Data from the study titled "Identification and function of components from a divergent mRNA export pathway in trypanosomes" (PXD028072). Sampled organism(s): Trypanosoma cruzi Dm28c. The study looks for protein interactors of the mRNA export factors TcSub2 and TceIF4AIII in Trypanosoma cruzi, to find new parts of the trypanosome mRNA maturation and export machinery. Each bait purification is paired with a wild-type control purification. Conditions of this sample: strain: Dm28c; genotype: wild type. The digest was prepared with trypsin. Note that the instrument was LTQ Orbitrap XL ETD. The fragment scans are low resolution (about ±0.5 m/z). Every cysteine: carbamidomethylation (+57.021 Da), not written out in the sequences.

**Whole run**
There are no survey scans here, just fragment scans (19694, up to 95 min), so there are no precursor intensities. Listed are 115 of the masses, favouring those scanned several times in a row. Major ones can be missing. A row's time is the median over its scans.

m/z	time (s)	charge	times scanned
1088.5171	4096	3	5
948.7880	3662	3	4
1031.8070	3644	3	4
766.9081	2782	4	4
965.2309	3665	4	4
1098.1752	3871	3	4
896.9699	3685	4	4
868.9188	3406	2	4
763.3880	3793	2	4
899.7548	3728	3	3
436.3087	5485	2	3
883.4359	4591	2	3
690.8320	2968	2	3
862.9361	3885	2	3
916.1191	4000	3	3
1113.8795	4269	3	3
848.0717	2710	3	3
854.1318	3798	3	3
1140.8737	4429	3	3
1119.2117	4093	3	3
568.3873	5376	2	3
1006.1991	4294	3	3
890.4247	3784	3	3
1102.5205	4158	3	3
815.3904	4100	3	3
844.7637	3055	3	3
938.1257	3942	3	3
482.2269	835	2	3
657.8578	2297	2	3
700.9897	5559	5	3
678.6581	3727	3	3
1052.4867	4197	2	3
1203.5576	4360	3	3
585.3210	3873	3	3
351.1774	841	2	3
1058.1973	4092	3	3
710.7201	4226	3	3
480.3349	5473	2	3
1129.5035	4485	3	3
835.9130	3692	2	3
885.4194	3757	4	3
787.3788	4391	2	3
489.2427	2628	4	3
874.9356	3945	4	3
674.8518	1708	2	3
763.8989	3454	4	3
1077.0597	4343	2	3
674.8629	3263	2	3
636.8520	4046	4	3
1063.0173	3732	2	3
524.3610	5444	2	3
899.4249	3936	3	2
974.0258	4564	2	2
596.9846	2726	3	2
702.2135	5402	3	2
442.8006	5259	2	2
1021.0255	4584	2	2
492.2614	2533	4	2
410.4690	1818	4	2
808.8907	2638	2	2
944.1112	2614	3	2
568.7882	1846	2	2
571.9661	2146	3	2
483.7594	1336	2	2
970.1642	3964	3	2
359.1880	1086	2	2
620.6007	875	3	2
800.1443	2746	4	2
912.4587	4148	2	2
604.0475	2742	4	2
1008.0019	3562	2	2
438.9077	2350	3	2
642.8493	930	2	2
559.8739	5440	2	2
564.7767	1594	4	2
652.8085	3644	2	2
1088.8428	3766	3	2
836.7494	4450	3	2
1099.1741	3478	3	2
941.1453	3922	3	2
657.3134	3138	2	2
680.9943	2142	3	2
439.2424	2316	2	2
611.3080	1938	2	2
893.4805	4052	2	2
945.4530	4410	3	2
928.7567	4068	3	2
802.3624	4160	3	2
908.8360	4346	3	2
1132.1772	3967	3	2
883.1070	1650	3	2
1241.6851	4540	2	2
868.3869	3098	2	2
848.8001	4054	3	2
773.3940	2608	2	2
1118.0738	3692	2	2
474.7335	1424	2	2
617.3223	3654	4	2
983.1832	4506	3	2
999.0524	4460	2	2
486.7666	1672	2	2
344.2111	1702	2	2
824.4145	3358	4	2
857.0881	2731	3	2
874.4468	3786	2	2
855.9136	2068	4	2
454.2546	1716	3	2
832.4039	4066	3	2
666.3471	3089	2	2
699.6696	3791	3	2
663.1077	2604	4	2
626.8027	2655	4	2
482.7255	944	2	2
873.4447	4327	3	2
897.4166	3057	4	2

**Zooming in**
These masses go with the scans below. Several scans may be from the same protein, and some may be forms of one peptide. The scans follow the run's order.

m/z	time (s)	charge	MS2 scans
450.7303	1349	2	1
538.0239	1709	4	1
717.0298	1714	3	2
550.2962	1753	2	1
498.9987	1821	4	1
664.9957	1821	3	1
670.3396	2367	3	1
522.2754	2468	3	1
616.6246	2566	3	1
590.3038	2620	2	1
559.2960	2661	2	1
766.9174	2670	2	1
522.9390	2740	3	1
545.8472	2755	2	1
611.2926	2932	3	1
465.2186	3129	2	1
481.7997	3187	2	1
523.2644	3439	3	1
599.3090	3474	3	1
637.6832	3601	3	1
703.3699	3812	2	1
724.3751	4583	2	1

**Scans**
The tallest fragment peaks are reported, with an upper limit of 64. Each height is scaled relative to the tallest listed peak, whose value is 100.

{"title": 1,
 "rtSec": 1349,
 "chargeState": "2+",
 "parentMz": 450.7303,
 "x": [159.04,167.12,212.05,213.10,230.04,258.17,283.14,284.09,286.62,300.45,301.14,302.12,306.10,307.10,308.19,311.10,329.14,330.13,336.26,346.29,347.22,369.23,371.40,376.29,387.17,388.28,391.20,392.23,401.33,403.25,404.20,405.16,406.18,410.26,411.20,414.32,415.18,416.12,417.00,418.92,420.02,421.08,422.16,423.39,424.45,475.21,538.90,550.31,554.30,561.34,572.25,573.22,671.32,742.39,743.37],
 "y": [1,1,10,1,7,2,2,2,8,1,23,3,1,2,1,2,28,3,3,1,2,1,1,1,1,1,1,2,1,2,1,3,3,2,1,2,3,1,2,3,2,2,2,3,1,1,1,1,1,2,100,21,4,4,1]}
Proposed peptide: ASAVPQGDR
Confidence in the match: very strong
From: Putative retrotransposon hot spot (RHS) protein (C4B63_403g6, A0A2V2UFS7)
Peak identities: 572.25 y5 | 286.62 y5^2 | 671.32 y6 | 336.26 y6^2 | 742.39 y7 | 415.18 y8^2 | 230.04 b3 | 329.14 b4 | 212.05 b3-H2O | 311.10 b4-H2O | 301.14 a4 | 573.22 y5 13C | 743.37 y7 13C

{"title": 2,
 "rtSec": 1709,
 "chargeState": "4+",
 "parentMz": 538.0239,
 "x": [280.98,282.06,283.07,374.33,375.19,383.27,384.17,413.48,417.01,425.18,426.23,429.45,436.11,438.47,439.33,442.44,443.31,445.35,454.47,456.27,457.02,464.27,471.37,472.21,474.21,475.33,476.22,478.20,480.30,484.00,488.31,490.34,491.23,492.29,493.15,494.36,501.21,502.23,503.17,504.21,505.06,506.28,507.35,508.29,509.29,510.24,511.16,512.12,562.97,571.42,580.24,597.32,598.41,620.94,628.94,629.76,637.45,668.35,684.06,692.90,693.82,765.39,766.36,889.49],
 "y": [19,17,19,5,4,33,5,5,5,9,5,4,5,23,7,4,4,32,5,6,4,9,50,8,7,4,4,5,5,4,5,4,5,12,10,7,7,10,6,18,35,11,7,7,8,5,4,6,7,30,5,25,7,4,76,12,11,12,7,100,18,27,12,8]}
Proposed peptide: RARPESEDVTDQPAATHIR
Confidence in the match: very strong
From: Putative retrotransposon hot spot (RHS) protein (C4B63_403g6, A0A2V2UFS7)
Peak identities: 425.18 y3 | 597.32 y5 | 668.35 y6 | 765.39 y7 | 383.27 y7^2 | 505.06 y9^2 | 471.37 b8^2 | 571.42 b10^2 | 628.94 b11^2 | 692.90 b12^2 | 464.27 b4-NH3 | 598.41 y5 13C | 766.36 y7 13C

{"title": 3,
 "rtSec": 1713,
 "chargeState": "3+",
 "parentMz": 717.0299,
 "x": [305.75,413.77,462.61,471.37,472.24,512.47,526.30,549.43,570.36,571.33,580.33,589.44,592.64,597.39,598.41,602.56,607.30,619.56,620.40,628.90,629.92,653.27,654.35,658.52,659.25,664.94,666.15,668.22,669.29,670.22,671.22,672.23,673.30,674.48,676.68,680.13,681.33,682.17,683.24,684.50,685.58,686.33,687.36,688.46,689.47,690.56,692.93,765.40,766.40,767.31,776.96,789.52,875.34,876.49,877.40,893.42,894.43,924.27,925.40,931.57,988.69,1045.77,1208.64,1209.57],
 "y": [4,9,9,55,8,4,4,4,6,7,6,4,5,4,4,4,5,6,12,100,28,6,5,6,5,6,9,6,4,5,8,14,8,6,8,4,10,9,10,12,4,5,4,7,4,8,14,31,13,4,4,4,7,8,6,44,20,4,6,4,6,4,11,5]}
Same neutral mass as scan 2, in a different charge state and at about the same time. Shared peaks include scan 2's b8^2, b10^2, b11^2, b12^2, y5, y6 and y7.
Proposed peptide: RARPESEDVTDQPAATHIR
Confidence in the match: very strong
From: Putative retrotransposon hot spot (RHS) protein (C4B63_403g6, A0A2V2UFS7)
Peak identities: 526.30 y4 | 597.39 y5 | 668.22 y6 | 765.40 y7 | 893.42 y8 | 1208.64 y11 | 471.37 b8^2 | 571.33 b10^2 | 628.90 b11^2 | 692.93 b12^2 | 776.96 b14^2 | 931.57 b17^2 | 580.33 y5-NH3 | 413.77 b7^2 or b11-H2O^3 | 766.40 y7 13C | 894.43 y8 13C | 1209.57 y11 13C

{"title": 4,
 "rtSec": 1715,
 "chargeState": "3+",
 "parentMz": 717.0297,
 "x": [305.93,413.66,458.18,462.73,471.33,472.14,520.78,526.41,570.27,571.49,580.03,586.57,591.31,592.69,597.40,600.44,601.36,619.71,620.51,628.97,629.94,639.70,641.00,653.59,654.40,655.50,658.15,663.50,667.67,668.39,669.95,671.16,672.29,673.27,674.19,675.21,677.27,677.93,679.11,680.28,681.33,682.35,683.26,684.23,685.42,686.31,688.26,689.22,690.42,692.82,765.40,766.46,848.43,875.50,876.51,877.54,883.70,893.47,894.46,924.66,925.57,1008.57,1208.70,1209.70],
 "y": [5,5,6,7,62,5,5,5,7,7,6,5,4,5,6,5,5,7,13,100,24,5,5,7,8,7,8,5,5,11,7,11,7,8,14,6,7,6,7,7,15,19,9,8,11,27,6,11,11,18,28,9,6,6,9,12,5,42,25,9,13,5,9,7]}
Same precursor as scan 3 and at about the same time. Recurring here: that scan's b11^2, b12^2, y4, y5, y6, y7, y8 and y11.
Proposed peptide: RARPESEDVTDQPAATHIR
Confidence in the match: very strong
From: Putative retrotransposon hot spot (RHS) protein (C4B63_403g6, A0A2V2UFS7)
Peak identities: 526.41 y4 | 597.40 y5 | 668.39 y6 | 765.40 y7 | 893.47 y8 | 1008.57 y9 | 1208.70 y11 | 883.70 y16^2 | 471.33 b8^2 | 520.78 b9^2 | 628.97 b11^2 | 692.82 b12^2 | 875.50 y8-H2O | 876.51 y8-NH3 | 680.28 b6-NH3 | 766.46 y7 13C | 894.46 y8 13C | 1209.70 y11 13C

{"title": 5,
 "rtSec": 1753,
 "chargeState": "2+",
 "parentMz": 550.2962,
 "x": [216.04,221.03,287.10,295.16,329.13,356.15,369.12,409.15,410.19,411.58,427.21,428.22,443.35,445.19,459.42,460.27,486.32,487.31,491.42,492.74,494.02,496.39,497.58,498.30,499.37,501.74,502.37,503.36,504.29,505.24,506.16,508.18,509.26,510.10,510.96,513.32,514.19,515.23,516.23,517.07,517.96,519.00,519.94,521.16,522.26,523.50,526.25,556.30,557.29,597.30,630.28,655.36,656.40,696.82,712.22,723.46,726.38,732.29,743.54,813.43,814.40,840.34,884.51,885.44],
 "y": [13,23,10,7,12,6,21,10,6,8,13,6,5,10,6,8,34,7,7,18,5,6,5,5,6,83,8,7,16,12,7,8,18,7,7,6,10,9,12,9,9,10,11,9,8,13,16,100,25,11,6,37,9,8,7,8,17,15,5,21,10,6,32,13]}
Proposed peptide: SQASAVPQGVR
Confidence in the match: very strong
From: a variant or close relative of Putative retrotransposon hot spot (RHS) protein (C4B63_403g6, A0A2V2UFS7)
Peak identities: 556.30 y5 | 655.36 y6 | 726.38 y7 | 813.43 y8 | 884.51 y9 | 216.04 b2 | 287.10 b3 | 445.19 b5 | 356.15 b4-H2O | 427.21 b5-H2O | 526.25 b6-H2O | 516.23 a6 | 557.29 y5 13C | 656.40 y6 13C | 814.40 y8 13C | 885.44 y9 13C

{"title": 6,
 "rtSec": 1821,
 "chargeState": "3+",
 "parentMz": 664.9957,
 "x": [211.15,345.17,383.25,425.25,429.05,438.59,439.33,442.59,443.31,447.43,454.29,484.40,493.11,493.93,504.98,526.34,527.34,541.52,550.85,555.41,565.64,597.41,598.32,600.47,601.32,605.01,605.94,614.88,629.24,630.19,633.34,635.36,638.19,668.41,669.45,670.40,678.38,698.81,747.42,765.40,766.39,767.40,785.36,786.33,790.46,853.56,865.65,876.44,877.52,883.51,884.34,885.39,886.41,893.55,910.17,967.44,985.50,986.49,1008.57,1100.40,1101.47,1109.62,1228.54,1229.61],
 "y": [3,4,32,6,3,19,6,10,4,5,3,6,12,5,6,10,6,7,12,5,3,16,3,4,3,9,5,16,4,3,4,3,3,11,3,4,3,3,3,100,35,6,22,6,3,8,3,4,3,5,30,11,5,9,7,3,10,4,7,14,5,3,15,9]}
Against scan 2, the neutral mass is about 156.10 Da lighter. The peaks in common include scan 2's y3, y5, y6, y7, y7^2 and y9^2. Moved by the same mass, divided by the ion's charge: that scan's b10^2 to 493.11 (b9^2 here), b11^2 to 550.85 (b10^2 here), b12^2 to 614.88 (b11^2 here).
Proposed peptide: ARPESEDVTDQPAATHIR
Confidence in the match: very strong
From: Putative retrotransposon hot spot (RHS) protein (C4B63_403g6, A0A2V2UFS7)
Peak identities: 425.25 y3 | 526.34 y4 | 597.41 y5 | 668.41 y6 | 765.40 y7 | 383.25 y7^2 | 893.55 y8 | 1008.57 y9 | 504.98 y9^2 | 1109.62 y10 | 555.41 y10^2 | 605.01 y11^2 | 883.51 y16^2 | 454.29 b4 | 670.40 b6 | 785.36 b7 | 884.34 b8 | 985.50 b9 | 493.11 b9^2 | 1100.40 b10 | 550.85 b10^2 | 1228.54 b11 | 614.88 b11^2 | 698.81 b13^2 | 853.56 b16^2 | 910.17 b17^2 | 747.42 y7-H2O | 211.15 b2-NH3 | 967.44 b9-H2O | 598.32 y5 13C | 669.45 y6 13C | 766.39 y7 13C | 786.33 b7 13C | 885.39 b8 13C | 986.49 b9 13C | 1101.47 b10 13C | 1229.61 b11 13C

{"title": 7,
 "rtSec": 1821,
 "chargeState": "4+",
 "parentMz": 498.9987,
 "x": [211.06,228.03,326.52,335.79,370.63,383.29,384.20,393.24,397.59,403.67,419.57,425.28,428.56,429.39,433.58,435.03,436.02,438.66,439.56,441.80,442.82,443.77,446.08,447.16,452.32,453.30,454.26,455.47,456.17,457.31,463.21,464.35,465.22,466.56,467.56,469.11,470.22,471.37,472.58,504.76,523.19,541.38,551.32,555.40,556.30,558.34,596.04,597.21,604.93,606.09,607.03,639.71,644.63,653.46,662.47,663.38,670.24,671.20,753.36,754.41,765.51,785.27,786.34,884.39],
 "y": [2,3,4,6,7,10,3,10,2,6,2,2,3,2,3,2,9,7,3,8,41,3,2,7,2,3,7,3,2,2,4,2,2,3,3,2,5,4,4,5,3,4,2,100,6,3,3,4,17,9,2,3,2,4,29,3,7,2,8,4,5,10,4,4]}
The same neutral mass as scan 6, in a different charge state and at about the same time. Shared peaks include scan 6's b6, b7, b8, y3, y7, y7^2, y10^2 and y11^2.
Proposed peptide: ARPESEDVTDQPAATHIR
Confidence in the match: very strong
From: Putative retrotransposon hot spot (RHS) protein (C4B63_403g6, A0A2V2UFS7)
Peak identities: 425.28 y3 | 765.51 y7 | 383.29 y7^2 | 555.40 y10^2 | 604.93 y11^2 | 662.47 y12^2 | 454.26 b4 | 541.38 b5 | 670.24 b6 | 785.27 b7 | 393.24 b7^2 | 884.39 b8 | 442.82 b8^2 | 436.02 y12-H2O^3 or b4-H2O | 671.20 b6 13C | 786.34 b7 13C

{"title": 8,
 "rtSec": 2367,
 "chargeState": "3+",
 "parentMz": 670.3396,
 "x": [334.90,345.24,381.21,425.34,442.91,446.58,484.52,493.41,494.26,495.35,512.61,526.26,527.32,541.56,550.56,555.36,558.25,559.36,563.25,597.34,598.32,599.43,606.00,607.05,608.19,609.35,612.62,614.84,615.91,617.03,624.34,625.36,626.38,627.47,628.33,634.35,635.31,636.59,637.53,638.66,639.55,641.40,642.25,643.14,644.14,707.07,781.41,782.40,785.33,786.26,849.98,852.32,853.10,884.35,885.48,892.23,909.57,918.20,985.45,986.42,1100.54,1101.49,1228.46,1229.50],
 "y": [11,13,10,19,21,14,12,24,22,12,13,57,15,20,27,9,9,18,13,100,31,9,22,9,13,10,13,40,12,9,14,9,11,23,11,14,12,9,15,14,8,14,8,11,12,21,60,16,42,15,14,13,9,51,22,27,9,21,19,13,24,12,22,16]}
Proposed peptide: ARPESEDVTDQLAATHIR
Confidence in the match: very strong
From: a variant or close relative of Putative retrotransposon hot spot (RHS) protein (C4B63_403g6, A0A2V2UFS7)
Peak identities: 425.34 y3 | 526.26 y4 | 597.34 y5 | 781.41 y7 | 909.57 y8 | 563.25 y10^2 | 785.33 b7 | 884.35 b8 | 442.91 b8^2 | 985.45 b9 | 493.41 b9^2 | 1100.54 b10 | 1228.46 b11 | 614.84 b11^2 | 707.07 b13^2 | 918.20 b17^2 | 527.32 y4 13C | 598.32 y5 13C | 782.40 y7 13C | 786.26 b7 13C | 885.48 b8 13C | 986.42 b9 13C | 1101.49 b10 13C | 1229.50 b11 13C

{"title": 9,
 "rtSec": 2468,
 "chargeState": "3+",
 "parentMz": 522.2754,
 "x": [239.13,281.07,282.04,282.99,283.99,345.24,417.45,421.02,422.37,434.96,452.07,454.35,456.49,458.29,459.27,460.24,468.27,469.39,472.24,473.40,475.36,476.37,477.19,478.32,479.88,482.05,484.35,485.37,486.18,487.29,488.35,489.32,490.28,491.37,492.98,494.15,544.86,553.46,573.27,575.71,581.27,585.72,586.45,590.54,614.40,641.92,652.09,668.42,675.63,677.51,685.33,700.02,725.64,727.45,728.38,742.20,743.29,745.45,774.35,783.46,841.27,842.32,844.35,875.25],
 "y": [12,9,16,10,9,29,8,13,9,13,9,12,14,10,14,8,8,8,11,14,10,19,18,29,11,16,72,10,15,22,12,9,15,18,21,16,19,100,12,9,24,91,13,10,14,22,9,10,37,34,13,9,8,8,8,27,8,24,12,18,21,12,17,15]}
Proposed peptide: NPAGHPTEFVGLPTK
Confidence in the match: very strong
From: a variant or close relative of Putative retrotransposon hot spot (RHS) protein (C4B63_403g6, A0A2V2UFS7)
Peak identities: 345.24 y3 | 458.29 y4 | 614.40 y6 | 544.86 y10^2 | 641.92 y12^2 | 677.51 y13^2 | 484.35 y14^3 | 476.37 b9^2 | 459.27 b5-H2O

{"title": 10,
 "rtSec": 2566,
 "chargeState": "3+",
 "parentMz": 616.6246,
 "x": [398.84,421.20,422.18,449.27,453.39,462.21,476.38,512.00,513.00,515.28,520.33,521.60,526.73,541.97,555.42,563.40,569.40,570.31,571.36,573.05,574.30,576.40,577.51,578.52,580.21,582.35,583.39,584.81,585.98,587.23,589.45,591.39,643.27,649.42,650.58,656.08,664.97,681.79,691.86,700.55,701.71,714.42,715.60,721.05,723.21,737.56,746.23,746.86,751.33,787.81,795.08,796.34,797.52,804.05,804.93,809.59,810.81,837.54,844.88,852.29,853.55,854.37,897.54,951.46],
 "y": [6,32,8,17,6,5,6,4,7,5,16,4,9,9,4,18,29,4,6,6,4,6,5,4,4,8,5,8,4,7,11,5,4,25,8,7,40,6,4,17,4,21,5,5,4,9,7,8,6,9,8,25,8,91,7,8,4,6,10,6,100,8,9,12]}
Proposed peptide: AAVDEDHNVTM(ox)EVFVR
Confidence in the match: very strong
From: Putative retrotransposon hot spot (RHS) protein (C4B63_403g6, A0A2V2UFS7)
Peak identities: 421.20 y3 | 520.33 y4 | 649.42 y5 | 796.34 y6 | 897.54 y7 | 804.05 y13^2 | 853.55 y14^2 | 569.40 y14^3 | 852.29 b8 | 951.46 b9 | 526.73 b10^2 | 664.97 b12^2 | 714.42 b13^2 | 787.81 b14^2 | 737.56 y12-H2O^2 | 422.18 y3 13C | 650.58 y5 13C | 797.52 y6 13C

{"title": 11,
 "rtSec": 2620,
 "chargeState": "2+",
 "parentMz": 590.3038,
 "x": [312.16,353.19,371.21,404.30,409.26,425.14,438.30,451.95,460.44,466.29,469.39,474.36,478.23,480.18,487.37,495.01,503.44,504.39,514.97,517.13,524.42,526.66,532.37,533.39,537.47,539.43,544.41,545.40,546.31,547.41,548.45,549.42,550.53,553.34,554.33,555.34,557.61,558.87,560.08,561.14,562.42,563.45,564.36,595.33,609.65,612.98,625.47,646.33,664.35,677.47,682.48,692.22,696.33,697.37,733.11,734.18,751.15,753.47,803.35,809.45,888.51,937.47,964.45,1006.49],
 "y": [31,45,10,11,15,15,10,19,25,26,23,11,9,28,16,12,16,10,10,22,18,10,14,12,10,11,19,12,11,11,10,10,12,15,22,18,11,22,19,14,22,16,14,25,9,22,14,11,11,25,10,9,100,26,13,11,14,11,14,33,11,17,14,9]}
Proposed peptide: EIQITDAYAR
Confidence in the match: very strong
From: a variant or close relative of Putative retrotransposon hot spot (RHS) protein (C4B63_403g6, A0A2V2UFS7)
Peak identities: 409.26 y3 | 480.18 y4 | 595.33 y5 | 696.33 y6 | 809.45 y7 | 937.47 y8 | 469.39 y8^2 | 371.21 b3 | 353.19 b3-H2O | 466.29 b4-H2O | 697.37 y6 13C

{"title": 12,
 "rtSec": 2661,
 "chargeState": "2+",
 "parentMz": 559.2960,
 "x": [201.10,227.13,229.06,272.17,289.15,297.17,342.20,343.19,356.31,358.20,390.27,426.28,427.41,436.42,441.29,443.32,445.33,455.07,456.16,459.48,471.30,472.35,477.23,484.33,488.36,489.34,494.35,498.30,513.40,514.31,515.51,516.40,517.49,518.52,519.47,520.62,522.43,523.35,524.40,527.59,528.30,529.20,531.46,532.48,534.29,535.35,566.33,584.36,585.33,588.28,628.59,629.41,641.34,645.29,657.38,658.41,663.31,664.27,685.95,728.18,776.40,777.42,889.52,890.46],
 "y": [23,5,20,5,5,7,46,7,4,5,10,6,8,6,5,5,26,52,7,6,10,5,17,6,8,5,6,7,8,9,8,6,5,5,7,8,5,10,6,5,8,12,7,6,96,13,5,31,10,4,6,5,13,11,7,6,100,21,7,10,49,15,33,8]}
Proposed peptide: DILLEGSTNR
Confidence in the match: very strong
From: Putative retrotransposon hot spot (RHS) protein (C4B63_403g6, A0A2V2UFS7)
Peak identities: 289.15 y2 | 390.27 y3 | 477.23 y4 | 534.29 y5 | 663.31 y6 | 776.40 y7 | 889.52 y8 | 445.33 y8^2 | 229.06 b2 | 342.20 b3 | 584.36 b5 | 641.34 b6 | 272.17 y2-NH3 | 645.29 y6-H2O | 566.33 b5-H2O | 201.10 a2 | 535.35 y5 13C | 585.33 b5 13C | 664.27 y6 13C | 777.42 y7 13C | 890.46 y8 13C

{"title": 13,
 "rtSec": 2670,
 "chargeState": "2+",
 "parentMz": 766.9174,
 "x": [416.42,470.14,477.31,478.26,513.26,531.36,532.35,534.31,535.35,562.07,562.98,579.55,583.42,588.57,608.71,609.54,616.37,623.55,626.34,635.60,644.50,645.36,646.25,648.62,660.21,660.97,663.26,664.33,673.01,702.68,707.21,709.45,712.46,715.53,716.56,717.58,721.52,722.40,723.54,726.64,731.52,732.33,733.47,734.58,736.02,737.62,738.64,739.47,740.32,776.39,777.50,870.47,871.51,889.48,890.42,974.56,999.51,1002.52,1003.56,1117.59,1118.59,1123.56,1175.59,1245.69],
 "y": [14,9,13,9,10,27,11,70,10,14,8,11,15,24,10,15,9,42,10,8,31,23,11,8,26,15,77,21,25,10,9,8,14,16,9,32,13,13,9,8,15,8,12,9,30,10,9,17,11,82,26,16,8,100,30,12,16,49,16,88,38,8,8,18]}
Against scan 12, this peptide measures about 415.24 Da heavier. Recurring here: scan 12's y4, y5, y6, y7 and y8. Shifted by that mass: scan 12's b2 to 644.50 (b6 here), b5 to 999.51 (b9 here).
Proposed peptide: STVKDILLEGSTNR
Confidence in the match: very strong
From: Putative retrotransposon hot spot (RHS) protein (C4B63_403g6, A0A2V2UFS7)
Peak identities: 477.31 y4 | 534.31 y5 | 663.26 y6 | 776.39 y7 | 889.48 y8 | 1002.52 y9 | 1117.59 y10 | 1245.69 y11 | 623.55 y11^2 | 673.01 y12^2 | 531.36 b5 | 644.50 b6 | 870.47 b8 | 999.51 b9 | 513.26 b5-H2O | 626.34 b6-H2O | 739.47 b7-H2O | 616.37 a6 | 532.35 b5 13C | 535.35 y5 13C | 664.33 y6 13C | 777.50 y7 13C | 890.42 y8 13C | 1003.56 y9 13C | 1118.59 y10 13C

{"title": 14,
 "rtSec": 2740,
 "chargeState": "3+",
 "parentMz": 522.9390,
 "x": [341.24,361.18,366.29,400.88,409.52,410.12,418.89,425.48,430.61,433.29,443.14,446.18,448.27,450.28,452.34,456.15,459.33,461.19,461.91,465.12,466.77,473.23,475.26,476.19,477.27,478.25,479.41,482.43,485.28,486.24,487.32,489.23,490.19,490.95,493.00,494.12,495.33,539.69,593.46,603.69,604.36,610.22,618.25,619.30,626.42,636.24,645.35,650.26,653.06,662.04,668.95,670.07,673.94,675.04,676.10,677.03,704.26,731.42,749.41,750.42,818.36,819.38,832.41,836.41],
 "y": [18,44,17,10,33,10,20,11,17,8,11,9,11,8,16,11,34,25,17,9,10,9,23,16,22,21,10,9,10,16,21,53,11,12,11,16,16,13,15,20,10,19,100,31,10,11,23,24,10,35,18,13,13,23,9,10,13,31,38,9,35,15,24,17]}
Proposed peptide: LNHEGVVSLEQWR
Confidence in the match: very strong
From: a variant or close relative of Putative retrotransposon hot spot (RHS) protein (C4B63_403g6, A0A2V2UFS7)
Peak identities: 361.18 y2 | 489.23 y3 | 618.25 y4 | 731.42 y5 | 818.36 y6 | 409.52 y6^2 | 459.33 y7^2 | 494.12 b4 | 650.26 b6 | 749.41 b7 | 836.41 b8 | 418.89 b8^2 | 475.26 b9^2 | 490.19 y3 13C | 619.30 y4 13C | 750.42 b7 13C | 819.38 y6 13C

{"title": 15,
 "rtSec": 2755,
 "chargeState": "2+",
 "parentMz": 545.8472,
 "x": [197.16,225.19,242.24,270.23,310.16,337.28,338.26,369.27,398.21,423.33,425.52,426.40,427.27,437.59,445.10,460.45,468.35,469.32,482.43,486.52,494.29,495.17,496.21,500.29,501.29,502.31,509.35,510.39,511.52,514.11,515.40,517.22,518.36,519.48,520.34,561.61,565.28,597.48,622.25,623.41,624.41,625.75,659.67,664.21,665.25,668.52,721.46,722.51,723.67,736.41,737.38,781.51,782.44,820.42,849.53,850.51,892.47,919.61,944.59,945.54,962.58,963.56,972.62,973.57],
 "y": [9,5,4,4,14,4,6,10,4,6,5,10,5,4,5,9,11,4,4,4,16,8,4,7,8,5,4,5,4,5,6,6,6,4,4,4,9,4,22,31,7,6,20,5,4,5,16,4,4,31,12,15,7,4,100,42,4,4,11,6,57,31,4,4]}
Proposed peptide: KILLEAIYK
Confidence in the match: strong
Alternatives: KIILEAIYK (very weak)
Mass alone cannot separate the I and L versions.
From: Putative retrotransposon hot spot (RHS) protein (C4B63_403g6, A0A2V2UFS7)
Peak identities (top candidate): 310.16 y2 | 423.33 y3 | 494.29 y4 | 623.41 y5 | 736.41 y6 | 849.53 y7 | 962.58 y8 | 242.24 b2 | 468.35 b4 | 597.48 b5 | 668.52 b6 | 781.51 b7 | 944.59 b8 | 225.19 b2-NH3 | 337.28 b3-H2O | 338.26 b3-NH3 | 469.32 b4 13C | 624.41 y5 13C | 737.38 y6 13C | 782.44 b7 13C | 850.51 y7 13C | 963.56 y8 13C

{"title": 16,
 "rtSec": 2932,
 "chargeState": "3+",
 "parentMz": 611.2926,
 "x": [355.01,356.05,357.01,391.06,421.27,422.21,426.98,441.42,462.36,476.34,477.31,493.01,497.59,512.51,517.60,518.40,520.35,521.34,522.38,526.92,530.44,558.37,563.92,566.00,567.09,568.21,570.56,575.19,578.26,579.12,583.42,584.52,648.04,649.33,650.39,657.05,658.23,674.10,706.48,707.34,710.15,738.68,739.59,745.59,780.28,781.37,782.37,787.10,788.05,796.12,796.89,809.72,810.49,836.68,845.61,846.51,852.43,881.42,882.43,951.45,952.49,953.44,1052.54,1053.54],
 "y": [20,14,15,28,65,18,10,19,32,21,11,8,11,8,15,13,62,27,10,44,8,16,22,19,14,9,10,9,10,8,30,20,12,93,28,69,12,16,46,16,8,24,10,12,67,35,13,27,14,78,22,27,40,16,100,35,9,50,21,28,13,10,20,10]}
Relative to scan 10, the neutral mass is about 16.00 Da lighter. Shared peaks include that scan's b8, b9, b10^2, y3, y4 and y5. Moved by the same mass, divided by the ion's charge: scan 10's b12^2 to 657.05, b13^2 to 706.48, y6 to 780.28, y7 to 881.42, y13^2 to 796.12.
Proposed peptide: AAVDEDHNVTMEVFVR
Confidence in the match: very strong
From: Putative retrotransposon hot spot (RHS) protein (C4B63_403g6, A0A2V2UFS7)
Peak identities: 421.27 y3 | 520.35 y4 | 649.33 y5 | 780.28 y6 | 881.42 y7 | 441.42 y7^2 | 674.10 y11^2 | 738.68 y12^2 | 796.12 y13^2 | 845.61 y14^2 | 852.43 b8 | 426.98 b8^2 | 951.45 b9 | 476.34 b9^2 | 1052.54 b10 | 526.92 b10^2 | 657.05 b12^2 | 706.48 b13^2 | 710.15 a7 | 422.21 y3 13C | 521.34 y4 13C | 650.39 y5 13C | 781.37 y6 13C | 882.43 y7 13C | 952.49 b9 13C | 1053.54 b10 13C

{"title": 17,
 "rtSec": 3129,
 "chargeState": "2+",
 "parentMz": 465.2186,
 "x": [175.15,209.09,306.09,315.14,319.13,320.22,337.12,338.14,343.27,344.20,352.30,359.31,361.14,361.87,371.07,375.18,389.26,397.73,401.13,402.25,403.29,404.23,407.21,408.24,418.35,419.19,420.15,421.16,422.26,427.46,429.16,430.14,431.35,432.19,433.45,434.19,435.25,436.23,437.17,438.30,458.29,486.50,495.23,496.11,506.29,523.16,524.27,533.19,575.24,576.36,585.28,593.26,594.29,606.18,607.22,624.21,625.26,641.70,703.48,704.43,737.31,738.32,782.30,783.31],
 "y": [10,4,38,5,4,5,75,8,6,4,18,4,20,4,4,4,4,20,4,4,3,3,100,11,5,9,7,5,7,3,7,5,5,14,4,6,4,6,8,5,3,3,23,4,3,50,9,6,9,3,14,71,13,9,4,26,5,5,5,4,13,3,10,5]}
Proposed peptide: (pyro)-QPQWTMR
Confidence in the match: very strong
From: Putative retrotransposon hot spot (RHS) protein (C4B63_403g6, A0A2V2UFS7)
Peak identities: 175.15 y1 | 306.09 y2 | 407.21 y3 | 593.26 y4 | 361.14 y5^2 | 209.09 b2 | 337.12 b3 | 523.16 b4 | 624.21 b5 | 389.26 y3-H2O | 575.24 y4-H2O | 352.30 y5-H2O^2 | 319.13 b3-H2O | 606.18 b5-H2O | 737.31 b6-H2O | 495.23 a4 | 408.24 y3 13C | 524.27 b4 13C | 576.36 y4-H2O 13C | 594.29 y4 13C | 625.26 b5 13C

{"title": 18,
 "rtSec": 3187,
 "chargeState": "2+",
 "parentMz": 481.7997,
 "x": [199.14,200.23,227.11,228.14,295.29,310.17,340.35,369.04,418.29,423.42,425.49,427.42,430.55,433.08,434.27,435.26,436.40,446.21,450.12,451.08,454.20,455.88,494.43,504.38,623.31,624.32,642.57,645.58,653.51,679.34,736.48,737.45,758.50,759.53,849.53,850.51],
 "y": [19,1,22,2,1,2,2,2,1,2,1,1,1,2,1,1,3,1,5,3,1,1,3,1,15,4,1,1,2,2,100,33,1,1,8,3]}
Compared with scan 15, this peptide measures about 128.10 Da lighter. Shared peaks include that scan's y2, y3, y4, y5, y6 and y7. Shifted by that mass: scan 15's b7 to 653.51 (b6 here).
Proposed peptide: ILLEAIYK
Confidence in the match: strong
Alternatives: IILEAIYK (very weak)
Mass alone cannot separate the I and L versions.
From: Putative retrotransposon hot spot (RHS) protein (C4B63_403g6, A0A2V2UFS7)
Peak identities (top candidate): 310.17 y2 | 423.42 y3 | 494.43 y4 | 623.31 y5 | 736.48 y6 | 369.04 y6^2 | 849.53 y7 | 227.11 b2 | 653.51 b6 | 199.14 a2 | 624.32 y5 13C | 737.45 y6 13C | 850.51 y7 13C

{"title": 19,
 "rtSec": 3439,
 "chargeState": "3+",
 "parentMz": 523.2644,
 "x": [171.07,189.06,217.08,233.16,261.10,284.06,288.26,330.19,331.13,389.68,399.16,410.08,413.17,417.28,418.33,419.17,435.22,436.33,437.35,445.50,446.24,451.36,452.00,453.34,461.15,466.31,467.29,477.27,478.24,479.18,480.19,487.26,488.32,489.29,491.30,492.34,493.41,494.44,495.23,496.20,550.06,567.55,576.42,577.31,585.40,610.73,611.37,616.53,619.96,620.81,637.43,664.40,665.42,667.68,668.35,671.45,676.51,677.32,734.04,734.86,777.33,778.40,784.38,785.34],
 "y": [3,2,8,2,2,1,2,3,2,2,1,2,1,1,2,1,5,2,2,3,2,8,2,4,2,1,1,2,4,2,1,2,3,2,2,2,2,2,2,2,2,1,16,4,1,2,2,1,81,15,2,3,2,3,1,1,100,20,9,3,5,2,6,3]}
Proposed peptide: TDISDMKLNDFLR
Confidence in the match: very strong
From: Putative retrotransposon hot spot (RHS) protein (C4B63_403g6, A0A2V2UFS7)
Peak identities: 435.22 y3 | 664.40 y5 | 777.33 y6 | 576.42 y9^2 | 619.96 y10^2 | 676.51 y11^2 | 734.04 y12^2 | 217.08 b2 | 330.19 b3 | 189.06 a2 | 436.33 y3 13C | 778.40 y6 13C

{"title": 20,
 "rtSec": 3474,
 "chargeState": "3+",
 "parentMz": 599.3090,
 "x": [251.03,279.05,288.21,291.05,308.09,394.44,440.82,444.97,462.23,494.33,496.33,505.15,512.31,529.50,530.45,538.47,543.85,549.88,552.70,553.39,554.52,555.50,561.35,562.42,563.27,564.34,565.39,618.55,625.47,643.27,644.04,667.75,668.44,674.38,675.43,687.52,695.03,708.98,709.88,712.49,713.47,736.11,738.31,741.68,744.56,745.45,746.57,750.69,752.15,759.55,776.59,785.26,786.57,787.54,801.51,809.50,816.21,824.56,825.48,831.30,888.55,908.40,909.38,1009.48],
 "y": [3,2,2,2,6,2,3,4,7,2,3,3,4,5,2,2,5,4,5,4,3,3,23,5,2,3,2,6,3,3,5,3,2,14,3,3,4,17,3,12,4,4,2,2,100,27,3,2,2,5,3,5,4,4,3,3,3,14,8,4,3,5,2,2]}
Proposed peptide: DYEGKDTVTLLVWEK
Confidence in the match: very strong
From: Putative retrotransposon hot spot (RHS) protein (C4B63_403g6, A0A2V2UFS7)
Peak identities: 462.23 y3 | 561.35 y4 | 674.38 y5 | 787.54 y6 | 888.55 y7 | 494.33 y8^2 | 695.03 y12^2 | 759.55 y13^2 | 279.05 b2 | 908.40 b8 | 1009.48 b9 | 562.42 y4 13C | 675.43 y5 13C | 909.38 b8 13C

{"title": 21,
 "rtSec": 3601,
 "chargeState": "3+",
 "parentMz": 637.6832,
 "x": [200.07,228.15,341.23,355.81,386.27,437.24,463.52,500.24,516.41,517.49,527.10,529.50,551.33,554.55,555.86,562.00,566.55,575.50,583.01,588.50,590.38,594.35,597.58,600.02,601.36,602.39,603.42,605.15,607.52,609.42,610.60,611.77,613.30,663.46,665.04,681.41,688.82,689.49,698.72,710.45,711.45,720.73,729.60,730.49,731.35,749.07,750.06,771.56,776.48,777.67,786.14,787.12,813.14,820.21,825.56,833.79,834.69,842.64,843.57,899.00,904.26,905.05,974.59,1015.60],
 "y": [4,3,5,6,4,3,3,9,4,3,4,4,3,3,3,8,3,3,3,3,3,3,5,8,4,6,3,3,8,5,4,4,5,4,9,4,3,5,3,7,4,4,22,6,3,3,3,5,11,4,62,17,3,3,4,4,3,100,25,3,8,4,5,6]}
Proposed peptide: NLLLEDFLKDPTSHIR
Confidence in the match: very strong
From: a variant or close relative of Putative retrotransposon hot spot (RHS) protein (C4B63_403g6, A0A2V2UFS7)
Peak identities: 613.30 y5 | 710.45 y6 | 825.56 y7 | 607.52 y10^2 | 665.04 y11^2 | 729.60 y12^2 | 786.14 y13^2 | 842.64 y14^2 | 899.00 y15^2 | 228.15 b2 | 341.23 b3 | 601.36 b10^2 | 711.45 y6 13C

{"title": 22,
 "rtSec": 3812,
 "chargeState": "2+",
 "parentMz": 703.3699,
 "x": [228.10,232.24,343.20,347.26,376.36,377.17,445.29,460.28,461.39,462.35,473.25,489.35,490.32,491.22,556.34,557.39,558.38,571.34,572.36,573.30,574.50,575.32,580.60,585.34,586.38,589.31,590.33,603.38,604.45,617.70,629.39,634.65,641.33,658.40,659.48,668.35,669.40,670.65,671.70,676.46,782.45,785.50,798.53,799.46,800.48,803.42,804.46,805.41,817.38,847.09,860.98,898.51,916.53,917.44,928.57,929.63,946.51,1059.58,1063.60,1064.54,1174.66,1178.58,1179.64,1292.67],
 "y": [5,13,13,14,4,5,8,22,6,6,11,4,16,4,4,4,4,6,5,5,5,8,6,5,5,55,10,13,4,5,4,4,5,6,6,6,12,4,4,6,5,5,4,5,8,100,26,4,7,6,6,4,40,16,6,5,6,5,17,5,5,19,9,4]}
Proposed peptide: LNDFLTLELDGR
Confidence in the match: very strong
From: a variant or close relative of Putative retrotransposon hot spot (RHS) protein (C4B63_403g6, A0A2V2UFS7)
Peak identities: 232.24 y2 | 347.26 y3 | 460.28 y4 | 589.31 y5 | 803.42 y7 | 916.53 y8 | 1063.60 y9 | 1178.58 y10 | 1292.67 y11 | 228.10 b2 | 343.20 b3 | 490.32 b4 | 603.38 b5 | 817.38 b7 | 946.51 b8 | 1059.58 b9 | 1174.66 b10 | 571.34 y5-H2O | 785.50 y7-H2O | 898.51 y8-H2O | 473.25 b4-NH3 | 585.34 b5-H2O | 799.46 b7-H2O | 800.48 b7-NH3 | 928.57 b8-H2O | 462.35 a4 | 575.32 a5 | 461.39 y4 13C | 491.22 b4 13C | 590.33 y5 13C | 604.45 b5 13C | 804.46 y7 13C | 917.44 y8 13C | 1064.54 y9 13C | 1179.64 y10 13C

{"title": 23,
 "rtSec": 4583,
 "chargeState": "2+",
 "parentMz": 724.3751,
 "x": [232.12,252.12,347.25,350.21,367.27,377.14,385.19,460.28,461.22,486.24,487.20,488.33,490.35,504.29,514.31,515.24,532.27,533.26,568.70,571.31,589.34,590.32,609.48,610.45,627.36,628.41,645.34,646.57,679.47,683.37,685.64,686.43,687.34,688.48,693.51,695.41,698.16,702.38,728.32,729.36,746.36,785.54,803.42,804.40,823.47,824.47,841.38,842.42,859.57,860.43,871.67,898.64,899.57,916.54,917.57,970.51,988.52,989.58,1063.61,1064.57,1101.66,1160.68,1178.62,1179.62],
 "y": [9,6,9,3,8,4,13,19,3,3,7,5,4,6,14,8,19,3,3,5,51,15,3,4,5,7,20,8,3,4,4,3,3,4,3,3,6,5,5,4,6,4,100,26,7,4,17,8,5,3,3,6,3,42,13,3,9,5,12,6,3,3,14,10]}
Relative to scan 22, the neutral mass is about 42.01 Da heavier. Shared peaks include scan 22's y2, y3, y4, y5, y7, y8, y9 and y10. Moved by the same mass: that scan's b3 to 385.19, b4 to 532.27, b5 to 645.34, b7 to 859.57, b8 to 988.52.
Proposed peptide: (ac)-LNDFLTLELDGR
Confidence in the match: moderate
From: a variant or close relative of Putative retrotransposon hot spot (RHS) protein (C4B63_403g6, A0A2V2UFS7), if the peptide is right
Peak identities: 232.12 y2 | 347.25 y3 | 460.28 y4 | 589.34 y5 | 702.38 y6 | 803.42 y7 | 916.54 y8 | 1063.61 y9 | 1178.62 y10 | 385.19 b3 | 532.27 b4 | 645.34 b5 | 746.36 b6 | 859.57 b7 | 988.52 b8 | 1101.66 b9 | 571.31 y5-H2O | 785.54 y7-H2O | 1160.68 y10-H2O | 252.12 b2-H2O | 367.27 b3-H2O | 514.31 b4-H2O | 627.36 b5-H2O | 628.41 b5-NH3 | 728.32 b6-H2O | 841.38 b7-H2O | 970.51 b8-H2O | 504.29 a4 | 461.22 y4 13C | 533.26 b4 13C | 590.32 y5 13C | 804.40 y7 13C | 860.43 b7 13C | 917.57 y8 13C | 989.58 b8 13C | 1064.57 y9 13C | 1179.62 y10 13C

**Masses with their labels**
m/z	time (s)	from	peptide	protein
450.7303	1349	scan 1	ASAVPQGDR	Putative retrotransposon hot spot (RHS) protein (A0A2V2UFS7)
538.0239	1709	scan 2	RARPESEDVTDQPAATHIR	Putative retrotransposon hot spot (RHS) protein (A0A2V2UFS7)
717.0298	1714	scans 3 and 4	RARPESEDVTDQPAATHIR	Putative retrotransposon hot spot (RHS) protein (A0A2V2UFS7)
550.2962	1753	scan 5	SQASAVPQGVR	a variant or close relative of Putative retrotransposon hot spot (RHS) protein (A0A2V2UFS7)
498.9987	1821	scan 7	ARPESEDVTDQPAATHIR	Putative retrotransposon hot spot (RHS) protein (A0A2V2UFS7)
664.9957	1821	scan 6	ARPESEDVTDQPAATHIR	Putative retrotransposon hot spot (RHS) protein (A0A2V2UFS7)
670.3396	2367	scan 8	ARPESEDVTDQLAATHIR	a variant or close relative of Putative retrotransposon hot spot (RHS) protein (A0A2V2UFS7)
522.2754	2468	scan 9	NPAGHPTEFVGLPTK	a variant or close relative of Putative retrotransposon hot spot (RHS) protein (A0A2V2UFS7)
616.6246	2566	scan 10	AAVDEDHNVTM(ox)EVFVR	Putative retrotransposon hot spot (RHS) protein (A0A2V2UFS7)
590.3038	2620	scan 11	EIQITDAYAR	a variant or close relative of Putative retrotransposon hot spot (RHS) protein (A0A2V2UFS7)
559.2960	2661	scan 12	DILLEGSTNR	Putative retrotransposon hot spot (RHS) protein (A0A2V2UFS7)
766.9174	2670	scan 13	STVKDILLEGSTNR	Putative retrotransposon hot spot (RHS) protein (A0A2V2UFS7)
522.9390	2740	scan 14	LNHEGVVSLEQWR	a variant or close relative of Putative retrotransposon hot spot (RHS) protein (A0A2V2UFS7)
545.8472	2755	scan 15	KILLEAIYK	Putative retrotransposon hot spot (RHS) protein (A0A2V2UFS7)
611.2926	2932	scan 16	AAVDEDHNVTMEVFVR	Putative retrotransposon hot spot (RHS) protein (A0A2V2UFS7)
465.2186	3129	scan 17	(pyro)-QPQWTMR	Putative retrotransposon hot spot (RHS) protein (A0A2V2UFS7)
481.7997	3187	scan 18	ILLEAIYK	Putative retrotransposon hot spot (RHS) protein (A0A2V2UFS7)
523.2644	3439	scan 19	TDISDMKLNDFLR	Putative retrotransposon hot spot (RHS) protein (A0A2V2UFS7)
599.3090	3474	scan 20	DYEGKDTVTLLVWEK	Putative retrotransposon hot spot (RHS) protein (A0A2V2UFS7)
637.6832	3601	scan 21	NLLLEDFLKDPTSHIR	a variant or close relative of Putative retrotransposon hot spot (RHS) protein (A0A2V2UFS7)
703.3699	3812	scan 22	LNDFLTLELDGR	a variant or close relative of Putative retrotransposon hot spot (RHS) protein (A0A2V2UFS7)
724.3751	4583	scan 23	(ac)-LNDFLTLELDGR (uncertain)	a variant or close relative of Putative retrotransposon hot spot (RHS) protein (A0A2V2UFS7), if the peptide is right

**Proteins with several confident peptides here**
- Scans 1, 2, 3, 4, 5, 6, 7, 8, 9, 10, 11, 12, 13, 14, 15, 16, 17, 18, 19, 20, 21 and 22: 18 peptides of Putative retrotransposon hot spot (RHS) protein (C4B63_403g6, A0A2V2UFS7) or of its close relatives. Scan 23 may belong here too.